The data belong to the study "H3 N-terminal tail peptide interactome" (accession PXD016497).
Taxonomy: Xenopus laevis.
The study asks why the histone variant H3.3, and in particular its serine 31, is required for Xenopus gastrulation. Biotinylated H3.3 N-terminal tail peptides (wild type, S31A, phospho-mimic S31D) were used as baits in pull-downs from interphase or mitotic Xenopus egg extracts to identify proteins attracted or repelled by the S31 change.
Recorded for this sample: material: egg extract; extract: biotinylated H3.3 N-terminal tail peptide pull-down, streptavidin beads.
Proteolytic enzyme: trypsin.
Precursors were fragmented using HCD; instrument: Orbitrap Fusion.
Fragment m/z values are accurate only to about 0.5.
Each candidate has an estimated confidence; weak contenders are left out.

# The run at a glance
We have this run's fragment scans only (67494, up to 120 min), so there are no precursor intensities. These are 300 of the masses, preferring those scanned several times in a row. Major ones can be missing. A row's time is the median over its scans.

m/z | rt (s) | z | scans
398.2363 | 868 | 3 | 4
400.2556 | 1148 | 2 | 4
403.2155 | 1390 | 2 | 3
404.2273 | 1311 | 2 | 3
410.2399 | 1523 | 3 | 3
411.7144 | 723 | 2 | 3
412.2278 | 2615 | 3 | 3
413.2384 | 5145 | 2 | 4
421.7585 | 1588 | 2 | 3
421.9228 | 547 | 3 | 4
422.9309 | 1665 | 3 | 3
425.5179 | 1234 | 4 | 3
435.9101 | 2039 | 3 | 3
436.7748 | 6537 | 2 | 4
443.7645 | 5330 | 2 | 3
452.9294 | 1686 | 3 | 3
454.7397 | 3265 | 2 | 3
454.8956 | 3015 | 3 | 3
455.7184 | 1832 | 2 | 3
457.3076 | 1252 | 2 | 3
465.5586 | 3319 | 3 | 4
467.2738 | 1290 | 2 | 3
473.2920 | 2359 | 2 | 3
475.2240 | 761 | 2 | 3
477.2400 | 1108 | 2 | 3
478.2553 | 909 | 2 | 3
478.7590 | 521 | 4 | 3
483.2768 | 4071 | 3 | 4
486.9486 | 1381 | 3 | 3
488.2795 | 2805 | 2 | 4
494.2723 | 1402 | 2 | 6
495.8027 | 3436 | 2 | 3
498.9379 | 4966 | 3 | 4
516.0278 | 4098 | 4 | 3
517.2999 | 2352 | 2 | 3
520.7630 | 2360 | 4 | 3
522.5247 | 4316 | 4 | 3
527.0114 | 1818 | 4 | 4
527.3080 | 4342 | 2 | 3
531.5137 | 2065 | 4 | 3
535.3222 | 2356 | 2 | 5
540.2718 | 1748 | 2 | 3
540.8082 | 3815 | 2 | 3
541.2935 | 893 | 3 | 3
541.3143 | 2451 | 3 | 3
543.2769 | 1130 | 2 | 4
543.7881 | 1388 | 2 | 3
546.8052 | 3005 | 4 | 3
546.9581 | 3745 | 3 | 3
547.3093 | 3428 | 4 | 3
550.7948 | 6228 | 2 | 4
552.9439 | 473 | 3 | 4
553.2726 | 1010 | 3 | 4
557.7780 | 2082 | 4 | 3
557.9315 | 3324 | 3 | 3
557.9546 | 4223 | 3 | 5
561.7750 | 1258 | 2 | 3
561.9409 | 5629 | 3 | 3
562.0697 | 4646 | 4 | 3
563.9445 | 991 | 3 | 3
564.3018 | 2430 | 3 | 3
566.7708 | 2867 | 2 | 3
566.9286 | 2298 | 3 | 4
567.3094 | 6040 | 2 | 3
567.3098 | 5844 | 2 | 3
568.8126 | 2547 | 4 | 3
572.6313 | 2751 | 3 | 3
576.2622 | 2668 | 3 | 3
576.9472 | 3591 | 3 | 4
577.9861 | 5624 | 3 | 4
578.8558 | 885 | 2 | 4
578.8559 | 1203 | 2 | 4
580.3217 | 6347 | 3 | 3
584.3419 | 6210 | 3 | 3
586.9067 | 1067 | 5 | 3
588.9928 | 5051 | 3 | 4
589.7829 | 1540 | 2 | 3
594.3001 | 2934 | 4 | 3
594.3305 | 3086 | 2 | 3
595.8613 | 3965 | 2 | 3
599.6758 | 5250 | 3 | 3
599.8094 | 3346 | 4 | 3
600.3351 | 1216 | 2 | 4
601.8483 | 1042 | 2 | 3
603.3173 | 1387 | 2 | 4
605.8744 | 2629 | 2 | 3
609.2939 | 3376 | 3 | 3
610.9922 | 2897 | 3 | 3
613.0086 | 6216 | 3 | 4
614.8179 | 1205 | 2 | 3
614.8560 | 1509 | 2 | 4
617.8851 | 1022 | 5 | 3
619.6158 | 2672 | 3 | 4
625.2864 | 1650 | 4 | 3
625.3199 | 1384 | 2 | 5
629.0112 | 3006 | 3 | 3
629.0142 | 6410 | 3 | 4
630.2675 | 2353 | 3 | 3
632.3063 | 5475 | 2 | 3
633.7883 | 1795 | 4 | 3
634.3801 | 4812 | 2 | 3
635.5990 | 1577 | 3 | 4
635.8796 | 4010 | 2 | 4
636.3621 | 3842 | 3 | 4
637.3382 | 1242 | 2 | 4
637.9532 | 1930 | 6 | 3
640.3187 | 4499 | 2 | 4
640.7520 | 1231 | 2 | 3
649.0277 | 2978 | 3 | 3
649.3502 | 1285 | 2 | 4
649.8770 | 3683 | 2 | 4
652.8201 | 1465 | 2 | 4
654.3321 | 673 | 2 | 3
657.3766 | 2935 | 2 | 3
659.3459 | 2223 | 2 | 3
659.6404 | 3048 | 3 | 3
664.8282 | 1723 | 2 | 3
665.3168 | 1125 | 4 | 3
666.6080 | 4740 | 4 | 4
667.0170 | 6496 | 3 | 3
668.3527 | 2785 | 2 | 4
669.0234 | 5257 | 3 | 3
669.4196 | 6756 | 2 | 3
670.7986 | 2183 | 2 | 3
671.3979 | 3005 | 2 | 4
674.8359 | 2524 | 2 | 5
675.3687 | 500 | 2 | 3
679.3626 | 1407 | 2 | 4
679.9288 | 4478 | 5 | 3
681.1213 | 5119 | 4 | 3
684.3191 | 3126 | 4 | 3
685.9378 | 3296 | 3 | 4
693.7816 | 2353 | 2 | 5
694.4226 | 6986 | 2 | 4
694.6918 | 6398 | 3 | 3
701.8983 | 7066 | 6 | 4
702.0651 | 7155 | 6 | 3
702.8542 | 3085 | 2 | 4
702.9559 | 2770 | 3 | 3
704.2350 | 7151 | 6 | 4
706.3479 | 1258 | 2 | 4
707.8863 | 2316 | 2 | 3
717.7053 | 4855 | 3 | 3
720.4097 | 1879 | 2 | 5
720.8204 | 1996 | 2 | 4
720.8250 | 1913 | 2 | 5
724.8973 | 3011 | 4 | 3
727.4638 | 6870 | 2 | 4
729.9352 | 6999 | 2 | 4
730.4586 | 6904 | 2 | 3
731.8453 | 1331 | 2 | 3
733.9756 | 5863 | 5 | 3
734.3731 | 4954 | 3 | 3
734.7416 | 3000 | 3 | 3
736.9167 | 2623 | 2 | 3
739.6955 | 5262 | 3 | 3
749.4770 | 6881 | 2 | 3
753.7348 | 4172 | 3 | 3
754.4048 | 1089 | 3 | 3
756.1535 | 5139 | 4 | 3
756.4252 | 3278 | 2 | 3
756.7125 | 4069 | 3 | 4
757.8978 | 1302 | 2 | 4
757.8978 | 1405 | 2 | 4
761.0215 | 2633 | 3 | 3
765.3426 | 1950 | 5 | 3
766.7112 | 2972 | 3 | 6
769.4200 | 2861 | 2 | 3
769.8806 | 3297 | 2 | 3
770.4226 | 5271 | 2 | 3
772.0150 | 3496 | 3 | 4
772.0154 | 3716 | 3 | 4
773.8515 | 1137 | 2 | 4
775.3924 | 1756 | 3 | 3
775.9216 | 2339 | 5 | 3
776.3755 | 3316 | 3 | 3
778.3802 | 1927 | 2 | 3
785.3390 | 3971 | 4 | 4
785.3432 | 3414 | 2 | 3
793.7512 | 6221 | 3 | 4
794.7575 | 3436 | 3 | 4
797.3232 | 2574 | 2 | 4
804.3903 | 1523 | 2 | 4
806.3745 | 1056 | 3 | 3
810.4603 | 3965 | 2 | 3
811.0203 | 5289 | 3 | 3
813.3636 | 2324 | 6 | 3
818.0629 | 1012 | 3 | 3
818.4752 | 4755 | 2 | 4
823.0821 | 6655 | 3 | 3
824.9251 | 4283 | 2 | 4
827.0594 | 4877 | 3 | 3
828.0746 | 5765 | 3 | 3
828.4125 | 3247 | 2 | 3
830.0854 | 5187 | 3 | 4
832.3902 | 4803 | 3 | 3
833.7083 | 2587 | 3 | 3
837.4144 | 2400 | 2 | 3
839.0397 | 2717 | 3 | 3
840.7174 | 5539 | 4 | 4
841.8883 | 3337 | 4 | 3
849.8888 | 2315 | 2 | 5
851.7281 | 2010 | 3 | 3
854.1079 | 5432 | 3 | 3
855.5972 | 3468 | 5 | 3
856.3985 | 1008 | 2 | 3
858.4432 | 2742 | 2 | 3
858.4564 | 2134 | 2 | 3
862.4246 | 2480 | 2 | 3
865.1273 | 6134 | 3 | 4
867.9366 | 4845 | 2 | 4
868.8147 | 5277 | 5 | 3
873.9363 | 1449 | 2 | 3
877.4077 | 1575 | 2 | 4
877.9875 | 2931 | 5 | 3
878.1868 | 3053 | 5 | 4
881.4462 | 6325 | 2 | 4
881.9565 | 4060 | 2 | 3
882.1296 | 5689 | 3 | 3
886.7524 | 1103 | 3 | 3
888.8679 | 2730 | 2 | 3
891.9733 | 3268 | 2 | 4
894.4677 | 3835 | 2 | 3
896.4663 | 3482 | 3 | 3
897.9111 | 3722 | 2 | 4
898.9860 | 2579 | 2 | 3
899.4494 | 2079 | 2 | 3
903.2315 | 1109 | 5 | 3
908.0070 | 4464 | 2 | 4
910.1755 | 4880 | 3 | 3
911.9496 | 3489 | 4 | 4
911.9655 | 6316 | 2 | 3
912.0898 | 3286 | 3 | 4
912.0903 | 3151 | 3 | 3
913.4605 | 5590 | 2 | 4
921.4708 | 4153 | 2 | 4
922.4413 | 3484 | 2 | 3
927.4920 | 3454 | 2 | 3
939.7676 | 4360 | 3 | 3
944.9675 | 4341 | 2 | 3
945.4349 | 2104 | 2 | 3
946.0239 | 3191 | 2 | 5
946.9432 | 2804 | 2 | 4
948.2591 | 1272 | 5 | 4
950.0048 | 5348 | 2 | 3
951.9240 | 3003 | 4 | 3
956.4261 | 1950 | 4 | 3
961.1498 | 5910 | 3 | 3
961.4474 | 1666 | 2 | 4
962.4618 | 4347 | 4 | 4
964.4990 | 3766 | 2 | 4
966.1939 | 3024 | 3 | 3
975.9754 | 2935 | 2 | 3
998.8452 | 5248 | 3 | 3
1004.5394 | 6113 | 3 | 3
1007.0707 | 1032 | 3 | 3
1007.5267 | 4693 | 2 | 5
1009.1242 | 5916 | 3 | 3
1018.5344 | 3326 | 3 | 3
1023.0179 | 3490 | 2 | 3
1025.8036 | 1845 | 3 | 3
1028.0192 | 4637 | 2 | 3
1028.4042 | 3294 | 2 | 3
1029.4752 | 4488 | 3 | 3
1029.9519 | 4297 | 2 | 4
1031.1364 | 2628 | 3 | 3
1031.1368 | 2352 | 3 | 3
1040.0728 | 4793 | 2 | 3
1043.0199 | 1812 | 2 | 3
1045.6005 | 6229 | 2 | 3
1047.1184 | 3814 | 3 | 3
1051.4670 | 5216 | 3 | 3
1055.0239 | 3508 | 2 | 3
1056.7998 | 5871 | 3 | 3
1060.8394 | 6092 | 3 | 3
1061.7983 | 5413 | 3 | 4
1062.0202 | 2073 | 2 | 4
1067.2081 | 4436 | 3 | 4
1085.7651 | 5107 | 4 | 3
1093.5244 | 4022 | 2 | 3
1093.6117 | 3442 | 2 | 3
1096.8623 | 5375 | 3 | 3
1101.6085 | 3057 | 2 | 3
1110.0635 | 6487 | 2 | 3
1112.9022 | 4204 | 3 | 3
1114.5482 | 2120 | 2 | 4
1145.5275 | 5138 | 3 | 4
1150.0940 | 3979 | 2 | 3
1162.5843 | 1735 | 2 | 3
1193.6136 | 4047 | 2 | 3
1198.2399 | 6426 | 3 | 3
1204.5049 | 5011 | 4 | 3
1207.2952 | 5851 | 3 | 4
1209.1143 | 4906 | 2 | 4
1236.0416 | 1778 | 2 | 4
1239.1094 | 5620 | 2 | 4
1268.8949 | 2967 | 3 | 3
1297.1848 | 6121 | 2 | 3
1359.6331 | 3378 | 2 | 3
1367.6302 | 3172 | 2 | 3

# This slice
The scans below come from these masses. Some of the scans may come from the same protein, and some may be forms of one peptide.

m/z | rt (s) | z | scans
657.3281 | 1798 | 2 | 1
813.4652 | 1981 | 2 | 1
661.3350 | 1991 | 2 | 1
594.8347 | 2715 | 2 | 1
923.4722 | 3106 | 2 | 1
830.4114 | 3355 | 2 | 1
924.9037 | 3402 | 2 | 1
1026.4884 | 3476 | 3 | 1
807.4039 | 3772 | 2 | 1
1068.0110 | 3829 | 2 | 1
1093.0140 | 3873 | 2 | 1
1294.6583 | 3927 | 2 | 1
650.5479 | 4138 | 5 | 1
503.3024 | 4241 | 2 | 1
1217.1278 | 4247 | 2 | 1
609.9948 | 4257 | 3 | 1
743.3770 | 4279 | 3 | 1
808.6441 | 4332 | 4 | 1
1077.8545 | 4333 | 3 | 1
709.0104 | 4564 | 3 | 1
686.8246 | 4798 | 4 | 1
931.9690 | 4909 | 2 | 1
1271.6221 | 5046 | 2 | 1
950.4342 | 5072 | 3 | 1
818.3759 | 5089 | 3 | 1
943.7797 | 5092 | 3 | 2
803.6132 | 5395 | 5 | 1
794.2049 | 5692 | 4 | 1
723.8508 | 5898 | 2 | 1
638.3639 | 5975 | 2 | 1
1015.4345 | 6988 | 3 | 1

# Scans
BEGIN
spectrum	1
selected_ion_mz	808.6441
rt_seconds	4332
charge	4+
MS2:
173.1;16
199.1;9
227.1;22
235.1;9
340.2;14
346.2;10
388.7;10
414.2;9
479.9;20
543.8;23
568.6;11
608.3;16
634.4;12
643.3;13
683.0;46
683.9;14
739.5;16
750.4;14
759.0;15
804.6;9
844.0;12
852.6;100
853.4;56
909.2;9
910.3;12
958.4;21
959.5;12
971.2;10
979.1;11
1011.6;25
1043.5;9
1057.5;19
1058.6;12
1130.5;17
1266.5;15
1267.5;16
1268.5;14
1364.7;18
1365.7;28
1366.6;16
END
Candidate: EAPSTQKGEDQDEIPELPHSDLEMGILPR [90%]
Ions assigned: y15(2+) at 852.6, y12(2+) at 683.0, y12 at 1364.7, y10 at 1130.5, a2 at 173.1, y13(2+) at 739.5, y11 at 1267.5, y11(2+) at 634.4, y26(3+) at 979.1, y15(3+) at 568.6, y16(2+) at 909.2, y9 or b10 at 1043.5

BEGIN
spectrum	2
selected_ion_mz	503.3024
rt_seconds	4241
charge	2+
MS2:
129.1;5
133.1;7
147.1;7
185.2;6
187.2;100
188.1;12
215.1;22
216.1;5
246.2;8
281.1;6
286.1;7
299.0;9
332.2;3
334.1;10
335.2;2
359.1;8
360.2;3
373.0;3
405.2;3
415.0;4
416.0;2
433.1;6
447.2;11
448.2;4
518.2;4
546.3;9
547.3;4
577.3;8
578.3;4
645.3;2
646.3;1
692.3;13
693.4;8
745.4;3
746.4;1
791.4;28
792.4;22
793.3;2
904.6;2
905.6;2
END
Candidate: TLVDAFLVK [99%]
Ions assigned: a2 at 187.2, y7 at 791.4, b2 at 215.1, y6 at 692.3, y2 at 246.2, y5 at 577.3, y3 at 359.1, y6 isotope at 693.4, y1 at 147.1, a3 at 286.1, y1-H2O at 129.1, y5 isotope at 578.3

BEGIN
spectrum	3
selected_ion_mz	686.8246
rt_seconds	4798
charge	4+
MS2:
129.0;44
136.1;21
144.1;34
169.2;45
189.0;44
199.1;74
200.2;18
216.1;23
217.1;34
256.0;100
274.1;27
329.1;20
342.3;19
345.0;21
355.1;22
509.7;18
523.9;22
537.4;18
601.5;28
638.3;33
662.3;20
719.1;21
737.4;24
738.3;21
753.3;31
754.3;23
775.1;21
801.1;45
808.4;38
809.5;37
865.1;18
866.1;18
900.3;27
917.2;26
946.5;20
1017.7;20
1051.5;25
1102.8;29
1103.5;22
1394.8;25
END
Candidate: DTGAPVSMMHVYQEFNEAVAEKYK [90%]
Ions assigned: b3-H2O at 256.0, b2-H2O at 199.1, y20(3+) or y13-H2O(2+) at 801.1, y1-H2O at 129.0, a2 at 189.0, y7 at 808.4, b2 at 217.1, y5 at 638.3, y18(2+) at 1102.8, b3 at 274.1, y9 at 1051.5, y6 at 737.4, b4 at 345.0, immonium Y at 136.1

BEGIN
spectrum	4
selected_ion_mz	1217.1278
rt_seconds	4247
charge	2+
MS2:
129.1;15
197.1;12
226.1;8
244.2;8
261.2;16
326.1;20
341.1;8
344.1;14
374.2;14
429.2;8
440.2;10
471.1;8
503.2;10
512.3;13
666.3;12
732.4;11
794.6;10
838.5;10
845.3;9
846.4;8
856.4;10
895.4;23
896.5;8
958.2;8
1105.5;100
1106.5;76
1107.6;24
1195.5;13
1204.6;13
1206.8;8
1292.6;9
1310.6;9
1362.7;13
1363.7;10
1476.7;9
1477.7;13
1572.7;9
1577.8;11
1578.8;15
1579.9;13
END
Candidate: LTEIGENVTNGTVPITQYEINK [99%]
Ions assigned: y9 at 1105.5, y9 isotope at 1106.5, y7 at 895.4, b3-H2O at 326.1, y2 at 261.2, y1-H2O at 129.1, b3 at 344.1, y3 at 374.2, y10 at 1204.6, y12 at 1362.7, b2-H2O at 197.1, y5 at 666.3, y14 at 1577.8, b4-NH3 at 440.2, y12 isotope at 1363.7, y4 at 503.2, b8 at 856.4, b8-H2O at 838.5, y13 at 1476.7, b13-H2O at 1310.6, y7 isotope at 896.5, a4 at 429.2

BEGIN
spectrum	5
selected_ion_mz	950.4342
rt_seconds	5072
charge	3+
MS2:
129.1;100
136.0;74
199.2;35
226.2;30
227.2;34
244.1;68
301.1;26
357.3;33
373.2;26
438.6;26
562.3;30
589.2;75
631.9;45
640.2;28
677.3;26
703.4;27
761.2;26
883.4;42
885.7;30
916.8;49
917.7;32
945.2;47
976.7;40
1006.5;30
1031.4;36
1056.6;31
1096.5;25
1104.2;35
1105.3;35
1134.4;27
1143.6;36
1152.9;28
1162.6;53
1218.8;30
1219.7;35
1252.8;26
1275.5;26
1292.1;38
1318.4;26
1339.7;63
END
Candidate: IGNELDEQSVMLDDFSHELDTAQSR [80%]; IGNELDEQAVM[Oxidation]LDDFSHELDTAQSR [10%]
More than one sequence is compatible with the scan.
Ions assigned (top candidate): y15(3+) at 589.2, y15(2+) at 883.4, y10 at 1143.6, y9 at 1056.6, y5 at 562.3, y21(2+) at 1218.8, y12(2+) at 703.4, y6 at 677.3, y13(2+) at 761.2, y3-NH3 at 373.2

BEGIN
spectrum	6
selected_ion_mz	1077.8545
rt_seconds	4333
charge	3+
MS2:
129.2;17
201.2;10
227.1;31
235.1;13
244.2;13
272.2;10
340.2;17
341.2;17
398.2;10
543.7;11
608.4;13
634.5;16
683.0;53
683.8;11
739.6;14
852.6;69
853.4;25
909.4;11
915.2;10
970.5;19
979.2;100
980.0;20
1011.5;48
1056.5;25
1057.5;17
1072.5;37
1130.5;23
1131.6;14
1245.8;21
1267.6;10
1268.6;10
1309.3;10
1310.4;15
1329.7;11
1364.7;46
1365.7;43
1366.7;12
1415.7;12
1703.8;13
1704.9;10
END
Same neutral mass as scan 1, in a different charge state and at about the same time. Recurring here: scan 1's y11, y11(2+), y12, y12(2+), y13(2+), y15(2+), y16(2+) and y26(3+).
Candidate: EAPSTQKGEDQDEIPELPHSDLEMGILPR [90%]
Ions assigned: y26(3+) at 979.2, y15(2+) at 852.6, y12(2+) at 683.0, y27(3+) at 1011.5, y12 at 1364.7, y12 isotope at 1365.7, y10 at 1130.5, y22(2+) at 1245.8, y11(2+) at 634.5, y10 isotope at 1131.6, y13(2+) at 739.6, y15 at 1703.8, y16(2+) at 909.4, b2 at 201.2, y15 isotope at 1704.9, b12-H2O at 1268.6, y11 at 1267.6, y2 at 272.2

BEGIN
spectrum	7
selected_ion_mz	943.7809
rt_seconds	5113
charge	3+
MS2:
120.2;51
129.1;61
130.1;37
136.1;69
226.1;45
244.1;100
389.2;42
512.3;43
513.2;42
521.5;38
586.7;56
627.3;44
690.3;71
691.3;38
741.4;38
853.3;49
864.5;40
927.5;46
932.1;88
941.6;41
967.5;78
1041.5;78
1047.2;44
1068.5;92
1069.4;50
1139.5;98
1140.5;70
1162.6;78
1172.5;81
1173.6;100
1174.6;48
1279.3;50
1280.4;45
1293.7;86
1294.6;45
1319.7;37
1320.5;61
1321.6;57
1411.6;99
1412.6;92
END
Candidate: REILDNWNMFVGSQATNYGEDLTR [99%]
Ions assigned: y13 at 1411.6, y10 at 1139.5, y9 at 1068.5, y13 isotope at 1412.6, b16(2+) at 932.1, b9 at 1172.5, b8 at 1041.5, y8 at 967.5, y6 at 690.3, y10 isotope at 1140.5, immonium Y at 136.1, a1 at 129.1, b9(2+) at 586.7, immonium F at 120.2, y9 isotope at 1069.4, y7 at 853.3, b7 at 927.5, b5 at 627.3, b4 at 512.3, y3 at 389.2, b8(2+) at 521.5, b6 at 741.4, y6 isotope at 691.3, b10 at 1319.7

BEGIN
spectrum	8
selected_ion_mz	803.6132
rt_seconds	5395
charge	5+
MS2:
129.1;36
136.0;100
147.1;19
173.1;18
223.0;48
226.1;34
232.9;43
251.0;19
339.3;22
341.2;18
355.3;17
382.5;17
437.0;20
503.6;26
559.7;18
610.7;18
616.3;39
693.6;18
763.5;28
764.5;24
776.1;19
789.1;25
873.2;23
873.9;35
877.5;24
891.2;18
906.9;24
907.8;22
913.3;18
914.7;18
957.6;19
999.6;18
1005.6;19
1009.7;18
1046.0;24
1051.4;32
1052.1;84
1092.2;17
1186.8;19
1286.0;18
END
Candidate: YSADSPQLPQDLKGETFSHVFGTNTSSLELFLLSRK isolated at M+1 [90%]
Ions assigned: immonium Y at 136.0, a2 at 223.0, b2-H2O at 232.9, y5 at 616.3, y1-H2O at 129.1, b19(2+) or y28(3+) at 1051.4, y6 at 763.5, y8(2+) or y4 at 503.6, y16(2+) at 906.9, b4 at 437.0, b2 at 251.0, y1 at 147.1, y8 at 1005.6, y9(2+) at 559.7, y23(2+) at 1286.0, y6(2+) at 382.5, b20-H2O(2+) at 1092.2

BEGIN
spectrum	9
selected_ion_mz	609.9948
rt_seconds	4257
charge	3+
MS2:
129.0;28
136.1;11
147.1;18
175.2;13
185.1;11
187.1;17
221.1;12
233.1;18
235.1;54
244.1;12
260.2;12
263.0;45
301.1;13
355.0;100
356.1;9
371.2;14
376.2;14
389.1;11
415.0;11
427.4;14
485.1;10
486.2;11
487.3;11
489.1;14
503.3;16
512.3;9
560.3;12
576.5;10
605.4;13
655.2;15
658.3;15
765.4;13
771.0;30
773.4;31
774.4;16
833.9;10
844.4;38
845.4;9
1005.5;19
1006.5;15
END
Candidate: SSITMVGFPHITAPELK [99%]
Ions assigned: y14(2+) at 771.0, y1-H2O at 129.0, y9 at 1005.5, y1 at 147.1, y9(2+) at 503.3, y6 at 658.3, y12(2+) at 655.2, y9 isotope at 1006.5, b4-H2O or y3-H2O at 371.2, y11(2+) at 605.4, b2 at 175.2, y2 at 260.2, y4 at 486.2, y3 or b4 at 389.1

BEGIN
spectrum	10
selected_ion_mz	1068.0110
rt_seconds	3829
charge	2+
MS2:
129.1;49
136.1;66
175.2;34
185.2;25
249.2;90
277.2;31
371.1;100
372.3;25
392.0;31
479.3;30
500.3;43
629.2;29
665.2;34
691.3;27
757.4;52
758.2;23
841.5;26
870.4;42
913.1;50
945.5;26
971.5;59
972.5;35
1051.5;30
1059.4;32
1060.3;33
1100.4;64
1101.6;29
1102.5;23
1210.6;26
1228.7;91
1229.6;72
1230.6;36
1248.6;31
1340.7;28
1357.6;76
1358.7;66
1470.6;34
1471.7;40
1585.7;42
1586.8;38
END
Candidate: YIDSADLEQETLQEEPVR [99%]
Ions assigned: y3 at 371.1, y10 at 1228.7, a2 at 249.2, y11 at 1357.6, y10 isotope at 1229.6, y11 isotope at 1358.7, y9 at 1100.4, y8 at 971.5, y6 at 757.4, y4 at 500.3, y13 at 1585.7, y7 at 870.4, y13 isotope at 1586.8, y8 isotope at 972.5, b6 at 665.2, y1 at 175.2, y12 at 1470.6, p-H2O(2+) at 1059.4, b2 at 277.2, b3 at 392.0, b4 at 479.3, y5 at 629.2, y11-NH3 at 1340.7, y10-H2O at 1210.6, y3 isotope at 372.3, y6 isotope at 758.2

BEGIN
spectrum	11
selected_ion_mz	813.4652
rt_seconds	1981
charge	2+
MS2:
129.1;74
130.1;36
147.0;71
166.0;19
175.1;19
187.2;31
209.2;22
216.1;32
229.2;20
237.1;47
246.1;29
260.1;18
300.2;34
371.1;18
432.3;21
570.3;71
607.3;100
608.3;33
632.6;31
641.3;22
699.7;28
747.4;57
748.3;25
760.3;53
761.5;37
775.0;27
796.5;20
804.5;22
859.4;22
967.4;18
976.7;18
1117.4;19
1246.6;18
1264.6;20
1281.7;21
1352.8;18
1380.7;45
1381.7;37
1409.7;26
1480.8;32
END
Candidate: VEAVVTRPDQVSVVK [98%]
Ions assigned: y1-H2O at 129.1, y1 at 147.0, b13 at 1380.7, b13 isotope at 1381.7, b3 at 300.2, y2 at 246.1, y13(2+) at 699.7, y6-H2O or b12(2+) at 641.3, p-H2O(2+) at 804.5, y4 at 432.3, b12 at 1281.7, b12-NH3 at 1264.6, b2 at 229.2, a4 at 371.1, b9 at 967.4, a13 at 1352.8

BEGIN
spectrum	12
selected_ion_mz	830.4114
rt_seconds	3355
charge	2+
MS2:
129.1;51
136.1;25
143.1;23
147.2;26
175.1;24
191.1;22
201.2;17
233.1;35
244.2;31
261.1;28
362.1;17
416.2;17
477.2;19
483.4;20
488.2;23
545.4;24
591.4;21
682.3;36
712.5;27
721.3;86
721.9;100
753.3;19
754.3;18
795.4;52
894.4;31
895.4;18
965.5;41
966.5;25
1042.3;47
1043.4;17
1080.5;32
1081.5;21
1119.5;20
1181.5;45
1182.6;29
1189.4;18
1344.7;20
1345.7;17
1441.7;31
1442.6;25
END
Candidate: SMPYTDAVLHEIQR [99%]
Ions assigned: y12(2+) at 721.3, y6 at 795.4, y10 at 1181.5, y8 at 965.5, y5 at 682.3, y9 at 1080.5, y12 at 1441.7, y7 at 894.4, y10 isotope at 1182.6, y12-H2O(2+) at 712.5, immonium Y at 136.1, y12 isotope at 1442.6, y8 isotope at 966.5, y1 at 175.1, y4 at 545.4, a2 at 191.1, y10(2+) at 591.4, y9 isotope at 1081.5, y11 at 1344.7, y8(2+) at 483.4, y7 isotope at 895.4, y3 at 416.2, y11 isotope at 1345.7

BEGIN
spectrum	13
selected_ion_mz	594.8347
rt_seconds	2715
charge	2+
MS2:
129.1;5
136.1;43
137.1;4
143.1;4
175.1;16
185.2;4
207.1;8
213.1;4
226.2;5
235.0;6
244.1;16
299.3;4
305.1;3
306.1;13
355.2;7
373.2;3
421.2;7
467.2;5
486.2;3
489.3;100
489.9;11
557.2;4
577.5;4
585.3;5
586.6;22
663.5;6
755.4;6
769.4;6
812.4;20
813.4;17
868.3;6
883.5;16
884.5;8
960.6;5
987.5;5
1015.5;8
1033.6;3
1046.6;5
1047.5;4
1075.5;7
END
Candidate: AAYAGGLVLEPK [99%]
Ions assigned: immonium Y at 136.1, p-NH3(2+) at 586.6, y8 at 812.4, y2 at 244.1, y9 at 883.5, b3 at 306.1, y9 isotope at 884.5, y3-H2O at 355.2, y7 at 755.4, y2-H2O at 226.2, y1-H2O at 129.1, y10 at 1046.6, y5 at 585.3, y10 isotope at 1047.5, b2 at 143.1, y3 at 373.2, y4 at 486.2

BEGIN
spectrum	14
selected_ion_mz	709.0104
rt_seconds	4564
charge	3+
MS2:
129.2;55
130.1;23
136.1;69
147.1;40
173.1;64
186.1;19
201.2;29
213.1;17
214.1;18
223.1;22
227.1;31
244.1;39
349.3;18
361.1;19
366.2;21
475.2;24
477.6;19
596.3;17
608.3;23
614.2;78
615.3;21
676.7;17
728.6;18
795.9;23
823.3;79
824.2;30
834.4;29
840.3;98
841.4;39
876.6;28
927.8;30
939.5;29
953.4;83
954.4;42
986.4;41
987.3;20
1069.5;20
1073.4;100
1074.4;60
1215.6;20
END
Candidate: KQEDIPELVSYDMVEMAK [99%]
Ions assigned: y9 at 1073.4, b7 at 840.3, b8 at 953.4, y7 at 823.3, b5 at 614.2, immonium Y at 136.1, y9 isotope at 1074.4, b2(2+) at 129.2, y8 at 986.4, y1 at 147.1, b7 isotope at 841.4, y7 isotope at 824.2, b5 isotope at 615.3, y8 isotope at 987.3, b8(2+) at 477.6, y3 at 349.3, b5-H2O at 596.3

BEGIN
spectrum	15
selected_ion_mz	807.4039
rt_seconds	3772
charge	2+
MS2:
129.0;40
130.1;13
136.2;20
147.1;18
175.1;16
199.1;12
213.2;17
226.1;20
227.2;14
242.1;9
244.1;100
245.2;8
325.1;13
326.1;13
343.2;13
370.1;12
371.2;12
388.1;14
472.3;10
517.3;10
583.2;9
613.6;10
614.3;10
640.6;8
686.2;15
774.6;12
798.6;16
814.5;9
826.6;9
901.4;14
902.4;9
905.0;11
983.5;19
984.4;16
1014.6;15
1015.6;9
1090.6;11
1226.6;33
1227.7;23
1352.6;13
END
Candidate: QDGSPDLSQLTLDPK [99%]
Ions assigned: b2 or y2 at 244.1, y1-H2O at 129.0, y11 at 1226.6, y11 isotope at 1227.7, b2-H2O at 226.1, y1 at 147.1, p-H2O(2+) at 798.6, y9 at 1014.6, y8 at 901.4, b4 at 388.1, b13-H2O at 1352.6, b4-NH3 at 371.2, b4-H2O at 370.1, y11(2+) at 614.3, y4 at 472.3, b6-NH3 at 583.2, y7 at 814.5, y8 isotope at 902.4, y9 isotope at 1015.6

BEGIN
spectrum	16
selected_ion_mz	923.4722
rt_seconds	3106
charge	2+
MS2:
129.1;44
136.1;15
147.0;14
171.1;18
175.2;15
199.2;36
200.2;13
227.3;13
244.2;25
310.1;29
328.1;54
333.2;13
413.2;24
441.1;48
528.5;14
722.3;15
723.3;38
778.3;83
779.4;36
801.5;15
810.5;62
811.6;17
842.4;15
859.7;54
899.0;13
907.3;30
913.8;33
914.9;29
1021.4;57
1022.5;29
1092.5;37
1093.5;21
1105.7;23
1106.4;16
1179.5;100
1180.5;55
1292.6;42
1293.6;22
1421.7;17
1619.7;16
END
Candidate: LIPTEISANEPYNAGTR [99%]
Ions assigned: y11 at 1179.5, y7 at 778.3, y15(2+) at 810.5, y9 at 1021.4, y11 isotope at 1180.5, y12 at 1292.6, y10 at 1092.5, y7 isotope at 779.4, a2 at 199.2, y8 at 907.3, y9 isotope at 1022.5, y12 isotope at 1293.6, y10 isotope at 1093.5, y13 at 1421.7, y15 at 1619.7, immonium Y at 136.1, y1 at 175.2, y15-H2O(2+) at 801.5, y3 at 333.2, b2 at 227.3

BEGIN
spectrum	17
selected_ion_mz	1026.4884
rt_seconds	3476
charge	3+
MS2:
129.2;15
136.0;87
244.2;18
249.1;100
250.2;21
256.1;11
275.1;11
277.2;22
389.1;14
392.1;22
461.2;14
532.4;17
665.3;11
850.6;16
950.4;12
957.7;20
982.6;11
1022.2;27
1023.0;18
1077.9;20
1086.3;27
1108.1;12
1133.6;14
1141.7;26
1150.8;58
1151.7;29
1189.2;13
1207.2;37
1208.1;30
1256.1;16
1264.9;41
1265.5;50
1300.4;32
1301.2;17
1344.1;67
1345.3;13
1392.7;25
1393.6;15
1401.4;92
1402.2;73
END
Compared with scan 10, the neutral mass is about 942.44 Da heavier. Shared peaks include scan 10's b2, b3 and b6.
Candidate: YIDSADLEQETLQEEPVRYHEAWQK [99%]
Ions assigned: a2 at 249.1, y23(2+) at 1401.4, immonium Y at 136.0, y22(2+) at 1344.1, y18(2+) at 1150.8, b11 at 1265.5, y20(2+) at 1264.9, y19(2+) at 1207.2, y21(2+) at 1300.4, y17(2+) at 1086.3, y16(2+) at 1022.2, y18-H2O(2+) at 1141.7, b3 at 392.1, b2 at 277.2, y15(2+) at 957.7, y4 at 532.4, y13(2+) at 850.6, y1-H2O at 129.2, y3 at 461.2, b6 at 665.3, y2 at 275.1

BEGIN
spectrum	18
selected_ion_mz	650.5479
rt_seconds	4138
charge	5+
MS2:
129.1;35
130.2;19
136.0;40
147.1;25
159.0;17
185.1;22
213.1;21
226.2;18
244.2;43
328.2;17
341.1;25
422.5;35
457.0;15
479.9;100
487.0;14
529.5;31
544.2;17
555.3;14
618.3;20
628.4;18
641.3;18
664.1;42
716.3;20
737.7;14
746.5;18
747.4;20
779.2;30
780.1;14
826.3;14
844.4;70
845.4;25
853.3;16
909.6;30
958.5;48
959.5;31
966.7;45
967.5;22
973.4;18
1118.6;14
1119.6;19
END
Candidate: SERNEYLLLHAFTENNFIVPDKPVFKK [99%]
Ions assigned: y8(2+) at 479.9, y8 at 958.5, b16(2+) at 966.7, b4(2+) at 244.2, b11(2+) at 664.1, immonium Y at 136.0, y1-H2O at 129.1, y8 isotope at 959.5, y9(2+) at 529.5, b6 or b13-H2O(2+) at 779.2, b15(2+) at 909.6, y1 at 147.1, y5 at 618.3, y12(2+) at 716.3, b10(2+) at 628.4, y6 at 746.5, b9 at 1118.6, b12(2+) at 737.7

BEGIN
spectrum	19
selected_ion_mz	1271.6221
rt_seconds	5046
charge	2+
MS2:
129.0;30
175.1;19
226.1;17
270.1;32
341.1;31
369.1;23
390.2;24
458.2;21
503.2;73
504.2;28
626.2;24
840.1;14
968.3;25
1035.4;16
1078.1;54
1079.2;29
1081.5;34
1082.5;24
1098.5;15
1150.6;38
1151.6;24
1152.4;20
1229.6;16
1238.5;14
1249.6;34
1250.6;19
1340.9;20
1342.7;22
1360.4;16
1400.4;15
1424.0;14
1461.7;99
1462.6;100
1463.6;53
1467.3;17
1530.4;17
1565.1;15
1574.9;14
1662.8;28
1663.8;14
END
Candidate: VDKDYAFEIPDVPASSEYLEVR [90%]
Ions assigned: y13 isotope at 1462.6, y13 at 1461.7, y10 at 1150.6, y11 at 1249.6, b9 at 1081.5, b8 at 968.3, y10 isotope at 1151.6, b9 isotope at 1082.5, b4 at 458.2, y11 isotope at 1250.6, y1 at 175.1, y9-H2O at 1035.4, y14 at 1574.9

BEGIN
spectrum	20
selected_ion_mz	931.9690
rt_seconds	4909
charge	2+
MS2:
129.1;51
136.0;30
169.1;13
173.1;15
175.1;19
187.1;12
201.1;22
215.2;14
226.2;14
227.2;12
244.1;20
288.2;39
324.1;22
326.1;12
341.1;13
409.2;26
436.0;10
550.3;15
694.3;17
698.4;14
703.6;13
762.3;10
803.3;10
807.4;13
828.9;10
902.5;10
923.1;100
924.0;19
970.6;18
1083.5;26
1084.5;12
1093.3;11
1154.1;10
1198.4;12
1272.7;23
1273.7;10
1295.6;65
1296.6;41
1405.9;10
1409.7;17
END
Candidate: QPDLNPDLYLQYDIR [99%]
Ions assigned: p-H2O(2+) at 923.1, y10 at 1295.6, y10 isotope at 1296.6, y2 at 288.2, immonium Y at 136.0, y8 at 1083.5, b3-NH3 at 324.1, y1 at 175.1, y7 at 970.6, y11 at 1409.7, y5 at 694.3, b5-H2O at 550.3, b2 at 226.2, y6 at 807.4, b3 at 341.1, y8 isotope at 1084.5, b7-H2O at 762.3

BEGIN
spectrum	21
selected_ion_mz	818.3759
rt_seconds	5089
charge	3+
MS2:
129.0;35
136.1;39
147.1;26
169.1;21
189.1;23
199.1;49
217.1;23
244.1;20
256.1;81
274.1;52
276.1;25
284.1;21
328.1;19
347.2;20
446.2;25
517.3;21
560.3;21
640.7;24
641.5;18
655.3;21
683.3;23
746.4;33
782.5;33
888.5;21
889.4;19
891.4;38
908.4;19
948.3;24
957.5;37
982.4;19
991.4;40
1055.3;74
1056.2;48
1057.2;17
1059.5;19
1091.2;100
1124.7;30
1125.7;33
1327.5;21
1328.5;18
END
Relative to scan 3, the neutral mass is about 291.16 Da lighter. Recurring here: scan 3's b2 and b3. Shifted by that mass: that scan's y5 to 347.2 (y3 here), y6 to 446.2 (y4 here), y7 to 517.3 (y5 here).
Candidate: DTGAPVSMMHVYQEFNEAVAEK [90%]
Ions assigned: b3-H2O at 256.1, y18(2+) at 1055.3, b3 at 274.1, b2-H2O at 199.1, immonium Y at 136.1, y1-H2O at 129.0, y13(2+) at 782.5, y20(3+) at 746.4, y1 at 147.1, y2 at 276.1, y4 at 446.2, a2 at 189.1, b2 at 217.1, y11-H2O(2+) at 655.3, y5 at 517.3, y11 at 1327.5, y3 at 347.2, b4-NH3 at 328.1, y11 isotope at 1328.5

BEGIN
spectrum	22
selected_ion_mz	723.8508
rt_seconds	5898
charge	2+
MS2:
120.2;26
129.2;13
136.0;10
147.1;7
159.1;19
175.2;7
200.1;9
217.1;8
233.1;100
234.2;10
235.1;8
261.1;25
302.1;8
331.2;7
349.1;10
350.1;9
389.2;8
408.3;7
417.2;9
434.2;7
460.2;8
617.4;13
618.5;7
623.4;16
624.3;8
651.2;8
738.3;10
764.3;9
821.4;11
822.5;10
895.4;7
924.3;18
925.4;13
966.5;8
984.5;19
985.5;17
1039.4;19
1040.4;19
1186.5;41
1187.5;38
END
Candidate: FIFDWDYALEK [99%]
Ions assigned: a2 at 233.1, y9 at 1186.5, y9 isotope at 1187.5, b2 at 261.1, b8-H2O at 1040.4, y8 at 1039.4, immonium W at 159.1, y7 at 924.3, y5 at 623.4, y1-H2O at 129.2, y7 isotope at 925.4, y6 at 738.3, immonium Y at 136.0, y4 at 460.2, y5 isotope at 624.3, y3 at 389.2, y1 at 147.1, b3 at 408.3

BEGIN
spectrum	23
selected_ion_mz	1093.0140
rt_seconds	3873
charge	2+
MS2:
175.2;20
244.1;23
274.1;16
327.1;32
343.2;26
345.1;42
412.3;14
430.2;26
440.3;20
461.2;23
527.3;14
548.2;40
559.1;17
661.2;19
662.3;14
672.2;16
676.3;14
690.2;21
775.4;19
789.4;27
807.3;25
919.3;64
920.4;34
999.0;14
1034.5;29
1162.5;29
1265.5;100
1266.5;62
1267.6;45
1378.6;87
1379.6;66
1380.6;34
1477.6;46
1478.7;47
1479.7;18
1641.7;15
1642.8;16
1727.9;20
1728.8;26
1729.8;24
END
Candidate: AGDTISYVICQDGSNLSASQR [99%]
Ions assigned: y12 at 1265.5, y13 at 1378.6, y13 isotope at 1379.6, y9 at 919.3, y14 isotope at 1478.7, y14 at 1477.6, b4 at 345.1, y5 at 548.2, b4-H2O at 327.1, y10 at 1034.5, y11 at 1162.5, b8-H2O at 789.4, y16 isotope at 1728.8, a5 at 430.2, b8 at 807.3, b3 at 244.1, y4 at 461.2, b7-H2O at 690.2, b5-H2O at 440.3, y16 at 1727.9, y1 at 175.2, y6 at 661.2, y7 at 775.4, b6-H2O at 527.3

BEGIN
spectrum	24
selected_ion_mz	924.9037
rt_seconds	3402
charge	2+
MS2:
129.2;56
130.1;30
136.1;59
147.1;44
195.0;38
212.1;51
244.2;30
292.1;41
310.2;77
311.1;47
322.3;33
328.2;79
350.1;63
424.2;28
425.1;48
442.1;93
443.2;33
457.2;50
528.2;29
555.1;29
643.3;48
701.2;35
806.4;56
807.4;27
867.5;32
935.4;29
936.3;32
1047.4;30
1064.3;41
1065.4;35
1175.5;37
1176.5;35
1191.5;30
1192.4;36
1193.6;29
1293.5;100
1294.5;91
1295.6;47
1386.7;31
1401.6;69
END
Candidate: unidentified

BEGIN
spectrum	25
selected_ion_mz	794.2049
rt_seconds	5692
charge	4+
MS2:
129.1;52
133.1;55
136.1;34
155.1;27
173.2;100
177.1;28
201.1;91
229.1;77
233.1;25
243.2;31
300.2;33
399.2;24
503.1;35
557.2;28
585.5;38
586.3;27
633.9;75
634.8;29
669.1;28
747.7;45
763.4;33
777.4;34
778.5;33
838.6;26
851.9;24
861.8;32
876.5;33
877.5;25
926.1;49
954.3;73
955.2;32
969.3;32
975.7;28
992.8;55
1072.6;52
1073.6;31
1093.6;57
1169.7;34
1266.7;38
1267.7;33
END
Candidate: VEAVVTRPDQVSVVKDLAPPPVVVLSLSMK isolated at M+1 [90%]
Ions assigned: a2 at 201.1, b2 at 229.1, y12(2+) at 633.9, b18(2+) at 954.3, y1-H2O at 129.1, y10 at 1072.6, y12 at 1266.7, y11(2+) at 585.5, y7 at 777.4, y11 at 1169.7, b3 at 300.2, y8 at 876.5, y12 isotope at 1267.7, b16(2+) at 861.8, y10 isotope at 1073.6, y9 at 975.7, y16-H2O(2+) at 838.6, b4 at 399.2

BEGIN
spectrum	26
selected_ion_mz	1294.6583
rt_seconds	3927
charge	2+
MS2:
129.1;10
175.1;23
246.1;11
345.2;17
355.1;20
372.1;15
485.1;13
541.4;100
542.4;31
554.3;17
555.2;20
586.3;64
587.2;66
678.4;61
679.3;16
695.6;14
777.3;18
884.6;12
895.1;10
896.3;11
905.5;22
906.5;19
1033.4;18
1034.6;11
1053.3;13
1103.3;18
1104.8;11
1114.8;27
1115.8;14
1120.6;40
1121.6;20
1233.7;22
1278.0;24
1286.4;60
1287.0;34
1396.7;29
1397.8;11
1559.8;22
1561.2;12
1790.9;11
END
Candidate: QENLSIDTQYYLSQQVHPVVAR [99%]
Ions assigned: y5 at 541.4, y6 at 678.4, y10 at 1120.6, y5 isotope at 542.4, y12 at 1396.7, y1 at 175.1, y11 at 1233.7, y8 at 905.5, y13 at 1559.8, y10 isotope at 1121.6, b5-NH3 at 555.2, b3-NH3 at 355.1, y7 at 777.3, y9 at 1033.4, b5-H2O at 554.3, y3 at 345.2, y6 isotope at 679.3, b3 at 372.1, b4 at 485.1, y12 isotope at 1397.8, y2 at 246.1, y9 isotope at 1034.6, y15(2+) at 895.1

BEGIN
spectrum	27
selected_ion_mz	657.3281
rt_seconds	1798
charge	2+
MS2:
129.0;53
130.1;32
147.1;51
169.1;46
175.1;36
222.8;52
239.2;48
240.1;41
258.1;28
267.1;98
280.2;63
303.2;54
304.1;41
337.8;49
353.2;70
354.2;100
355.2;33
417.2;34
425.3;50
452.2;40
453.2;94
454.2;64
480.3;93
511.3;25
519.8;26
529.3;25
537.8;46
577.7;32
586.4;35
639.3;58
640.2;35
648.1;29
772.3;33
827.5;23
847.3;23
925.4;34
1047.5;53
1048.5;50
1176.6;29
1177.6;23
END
Candidate: HESLASWNLEK [99%]
Ions assigned: b3 at 354.2, b2 at 267.1, y1-H2O at 129.0, y9 at 1047.5, y1 at 147.1, a2 at 239.2, b8 at 925.4, b3 isotope at 355.2, y10 at 1176.6, p-H2O(2+) at 648.1, y2-H2O at 258.1, b9(2+) at 519.8, y10 isotope at 1177.6, y7 at 847.3

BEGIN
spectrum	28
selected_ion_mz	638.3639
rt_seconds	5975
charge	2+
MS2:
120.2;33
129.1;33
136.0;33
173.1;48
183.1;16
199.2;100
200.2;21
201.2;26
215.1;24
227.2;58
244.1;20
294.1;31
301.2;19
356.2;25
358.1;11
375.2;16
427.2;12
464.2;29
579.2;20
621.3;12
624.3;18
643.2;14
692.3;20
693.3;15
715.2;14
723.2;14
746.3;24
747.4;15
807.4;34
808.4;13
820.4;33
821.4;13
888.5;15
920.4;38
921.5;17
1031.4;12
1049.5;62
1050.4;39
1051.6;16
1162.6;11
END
Candidate: LLEIDIDGIFK [99%]
Ions assigned: a2 at 199.2, y9 at 1049.5, b2 at 227.2, y9 isotope at 1050.4, y8 at 920.4, y7 at 807.4, y1-H2O at 129.1, immonium F at 120.2, y2 at 294.1, y4 at 464.2, b3 at 356.2, y6 at 692.3, y5 at 579.2, y8 isotope at 921.5, y7 isotope at 808.4, y9-H2O at 1031.4, y10 at 1162.6

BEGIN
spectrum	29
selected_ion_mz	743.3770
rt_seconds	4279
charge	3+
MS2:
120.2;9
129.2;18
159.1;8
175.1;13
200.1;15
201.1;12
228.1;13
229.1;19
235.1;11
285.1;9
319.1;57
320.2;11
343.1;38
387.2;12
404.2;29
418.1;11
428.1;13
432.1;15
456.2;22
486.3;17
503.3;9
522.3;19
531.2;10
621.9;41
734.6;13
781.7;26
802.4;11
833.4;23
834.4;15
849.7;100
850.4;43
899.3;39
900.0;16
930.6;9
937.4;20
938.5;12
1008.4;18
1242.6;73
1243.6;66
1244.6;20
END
Candidate: FGNIVPMNLPHATAQDVTFR [90%]
Ions assigned: y15(2+) at 849.7, y11 at 1242.6, y11 isotope at 1243.6, b3 at 319.1, y11(2+) at 621.9, y16(2+) at 899.3, a4 at 404.2, y8 at 937.4, y4 at 522.3, y9 at 1008.4, b4 at 432.1, y1 at 175.1, y8 isotope at 938.5, b5 at 531.2

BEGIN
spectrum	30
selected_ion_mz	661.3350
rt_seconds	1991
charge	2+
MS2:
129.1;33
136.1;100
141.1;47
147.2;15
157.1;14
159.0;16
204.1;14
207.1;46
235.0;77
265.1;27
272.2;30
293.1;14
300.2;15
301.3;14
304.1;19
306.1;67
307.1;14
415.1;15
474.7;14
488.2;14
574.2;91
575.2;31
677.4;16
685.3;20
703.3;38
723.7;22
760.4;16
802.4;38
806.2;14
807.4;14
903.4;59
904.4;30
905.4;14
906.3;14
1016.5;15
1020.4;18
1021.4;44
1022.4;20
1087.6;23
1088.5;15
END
Candidate: YAALTVEPTGDGK [99%]
Ions assigned: y6 at 574.2, b2 at 235.0, b3 at 306.1, y9 at 903.4, a2 at 207.1, y8 at 802.4, y7 at 703.3, y1-H2O at 129.1, y6 isotope at 575.2, y9 isotope at 904.4, y11 at 1087.6, y7-H2O at 685.3, y11 isotope at 1088.5, y1 at 147.2, y10 at 1016.5, y2 at 204.1

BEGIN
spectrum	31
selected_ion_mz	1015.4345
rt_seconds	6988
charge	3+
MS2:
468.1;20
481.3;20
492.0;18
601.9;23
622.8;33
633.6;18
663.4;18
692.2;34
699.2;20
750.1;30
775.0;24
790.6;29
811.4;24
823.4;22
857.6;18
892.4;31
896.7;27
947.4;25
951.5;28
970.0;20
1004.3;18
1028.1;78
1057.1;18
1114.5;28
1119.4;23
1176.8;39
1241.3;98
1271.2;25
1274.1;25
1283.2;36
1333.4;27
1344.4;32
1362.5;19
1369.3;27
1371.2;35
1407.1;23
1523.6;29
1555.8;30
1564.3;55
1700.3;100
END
Candidate: unassigned

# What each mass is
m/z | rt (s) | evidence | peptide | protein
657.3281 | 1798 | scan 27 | HESLASWNLEK | Protein FAM162A isoform X1 (A0A1L8H5J9)
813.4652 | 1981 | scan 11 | VEAVVTRPDQVSVVK | pola1
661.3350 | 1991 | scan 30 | YAALTVEPTGDGK | pola1
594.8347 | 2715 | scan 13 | AAYAGGLVLEPK | pola1
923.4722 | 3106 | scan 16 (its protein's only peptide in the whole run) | LIPTEISANEPYNAGTR | tnik.S (rests on one peptide)
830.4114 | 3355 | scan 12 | SMPYTDAVLHEIQR | cyp2j6l.L
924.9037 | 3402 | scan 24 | not assigned | -
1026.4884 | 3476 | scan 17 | YIDSADLEQETLQEEPVRYHEAWQK | ctps1-a (or a close relative)
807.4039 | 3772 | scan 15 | QDGSPDLSQLTLDPK | stk31.S
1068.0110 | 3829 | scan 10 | YIDSADLEQETLQEEPVR | ctps1-a (or a close relative)
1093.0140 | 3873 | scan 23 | AGDTISYVICQDGSNLSASQR | pola1
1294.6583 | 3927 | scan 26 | QENLSIDTQYYLSQQVHPVVAR | pola1
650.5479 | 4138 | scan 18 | SERNEYLLLHAFTENNFIVPDKPVFKK | pola1
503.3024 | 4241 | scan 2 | TLVDAFLVK | cyp2j6l.L
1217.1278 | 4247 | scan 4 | LTEIGENVTNGTVPITQYEINK | pola1
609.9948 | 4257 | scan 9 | SSITMVGFPHITAPELK | stk31.S
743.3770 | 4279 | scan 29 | FGNIVPMNLPHATAQDVTFR | cyp2j6l.L
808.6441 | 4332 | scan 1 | EAPSTQKGEDQDEIPELPHSDLEMGILPR | pola1
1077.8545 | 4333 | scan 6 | EAPSTQKGEDQDEIPELPHSDLEMGILPR | pola1
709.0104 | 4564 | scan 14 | KQEDIPELVSYDMVEMAK | Protein FAM162A isoform X1 (A0A1L8H5J9)
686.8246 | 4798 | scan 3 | DTGAPVSMMHVYQEFNEAVAEKYK | pola1
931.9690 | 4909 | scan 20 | QPDLNPDLYLQYDIR | pola1
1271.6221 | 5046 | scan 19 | VDKDYAFEIPDVPASSEYLEVR | pola1
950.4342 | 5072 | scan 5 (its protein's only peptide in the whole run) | IGNELDEQSVMLDDFSHELDTAQSR (uncertain) | t-SNARE coiled-coil homology domain-containing protein (A0A974CZI8), if the peptide is right (rests on one peptide)
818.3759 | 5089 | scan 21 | DTGAPVSMMHVYQEFNEAVAEK | pola1
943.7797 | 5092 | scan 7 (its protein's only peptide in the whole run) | REILDNWNMFVGSQATNYGEDLTR | rcn3.L (rests on one peptide)
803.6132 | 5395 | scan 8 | YSADSPQLPQDLKGETFSHVFGTNTSSLELFLLSRK isolated at M+1 | pola1
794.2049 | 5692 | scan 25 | VEAVVTRPDQVSVVKDLAPPPVVVLSLSMK isolated at M+1 | pola1
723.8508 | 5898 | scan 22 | FIFDWDYALEK | pola1
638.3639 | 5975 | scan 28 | LLEIDIDGIFK | pola1
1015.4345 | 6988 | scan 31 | not assigned | -

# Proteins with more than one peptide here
- Scans 1, 3, 4, 6, 8, 11, 13, 18, 19, 20, 21, 22, 23, 25, 26, 28 and 30: 16 peptides of DNA polymerase alpha catalytic subunit (pola1, Q9DE46). These scans cover residues 403-426, 435-492, 516-545, 785-811, 836-847, 881-909, 927-941, 1031-1041, 1051-1063, 1112-1133, 1167-1187, 1197-1218 and 1394-1404 of its 1458 residues.
- Scans 2, 12 and 29: 3 peptides of MGC68696 protein (cyp2j6l.L, Q6PAZ4). These scans cover residues 267-275 and 347-380 of its 492 residues.
- Scans 9 and 15: 2 peptides of Protein kinase domain-containing protein (stk31.S, A0A974HDL3). These scans cover residues 837-853 and 885-899 of its 948 residues.
- Scans 10 and 17: 2 peptides of CTP synthase 1-A (ctps1-a, Q5XHA8). These scans cover residues 336-360 of its 591 residues. Each could also come from a close relative.
- Scans 14 and 27: 2 peptides of Protein FAM162A isoform X1 (LOC108709281, A0A1L8H5J9). These scans cover residues 85-102 and 135-145 of its 160 residues.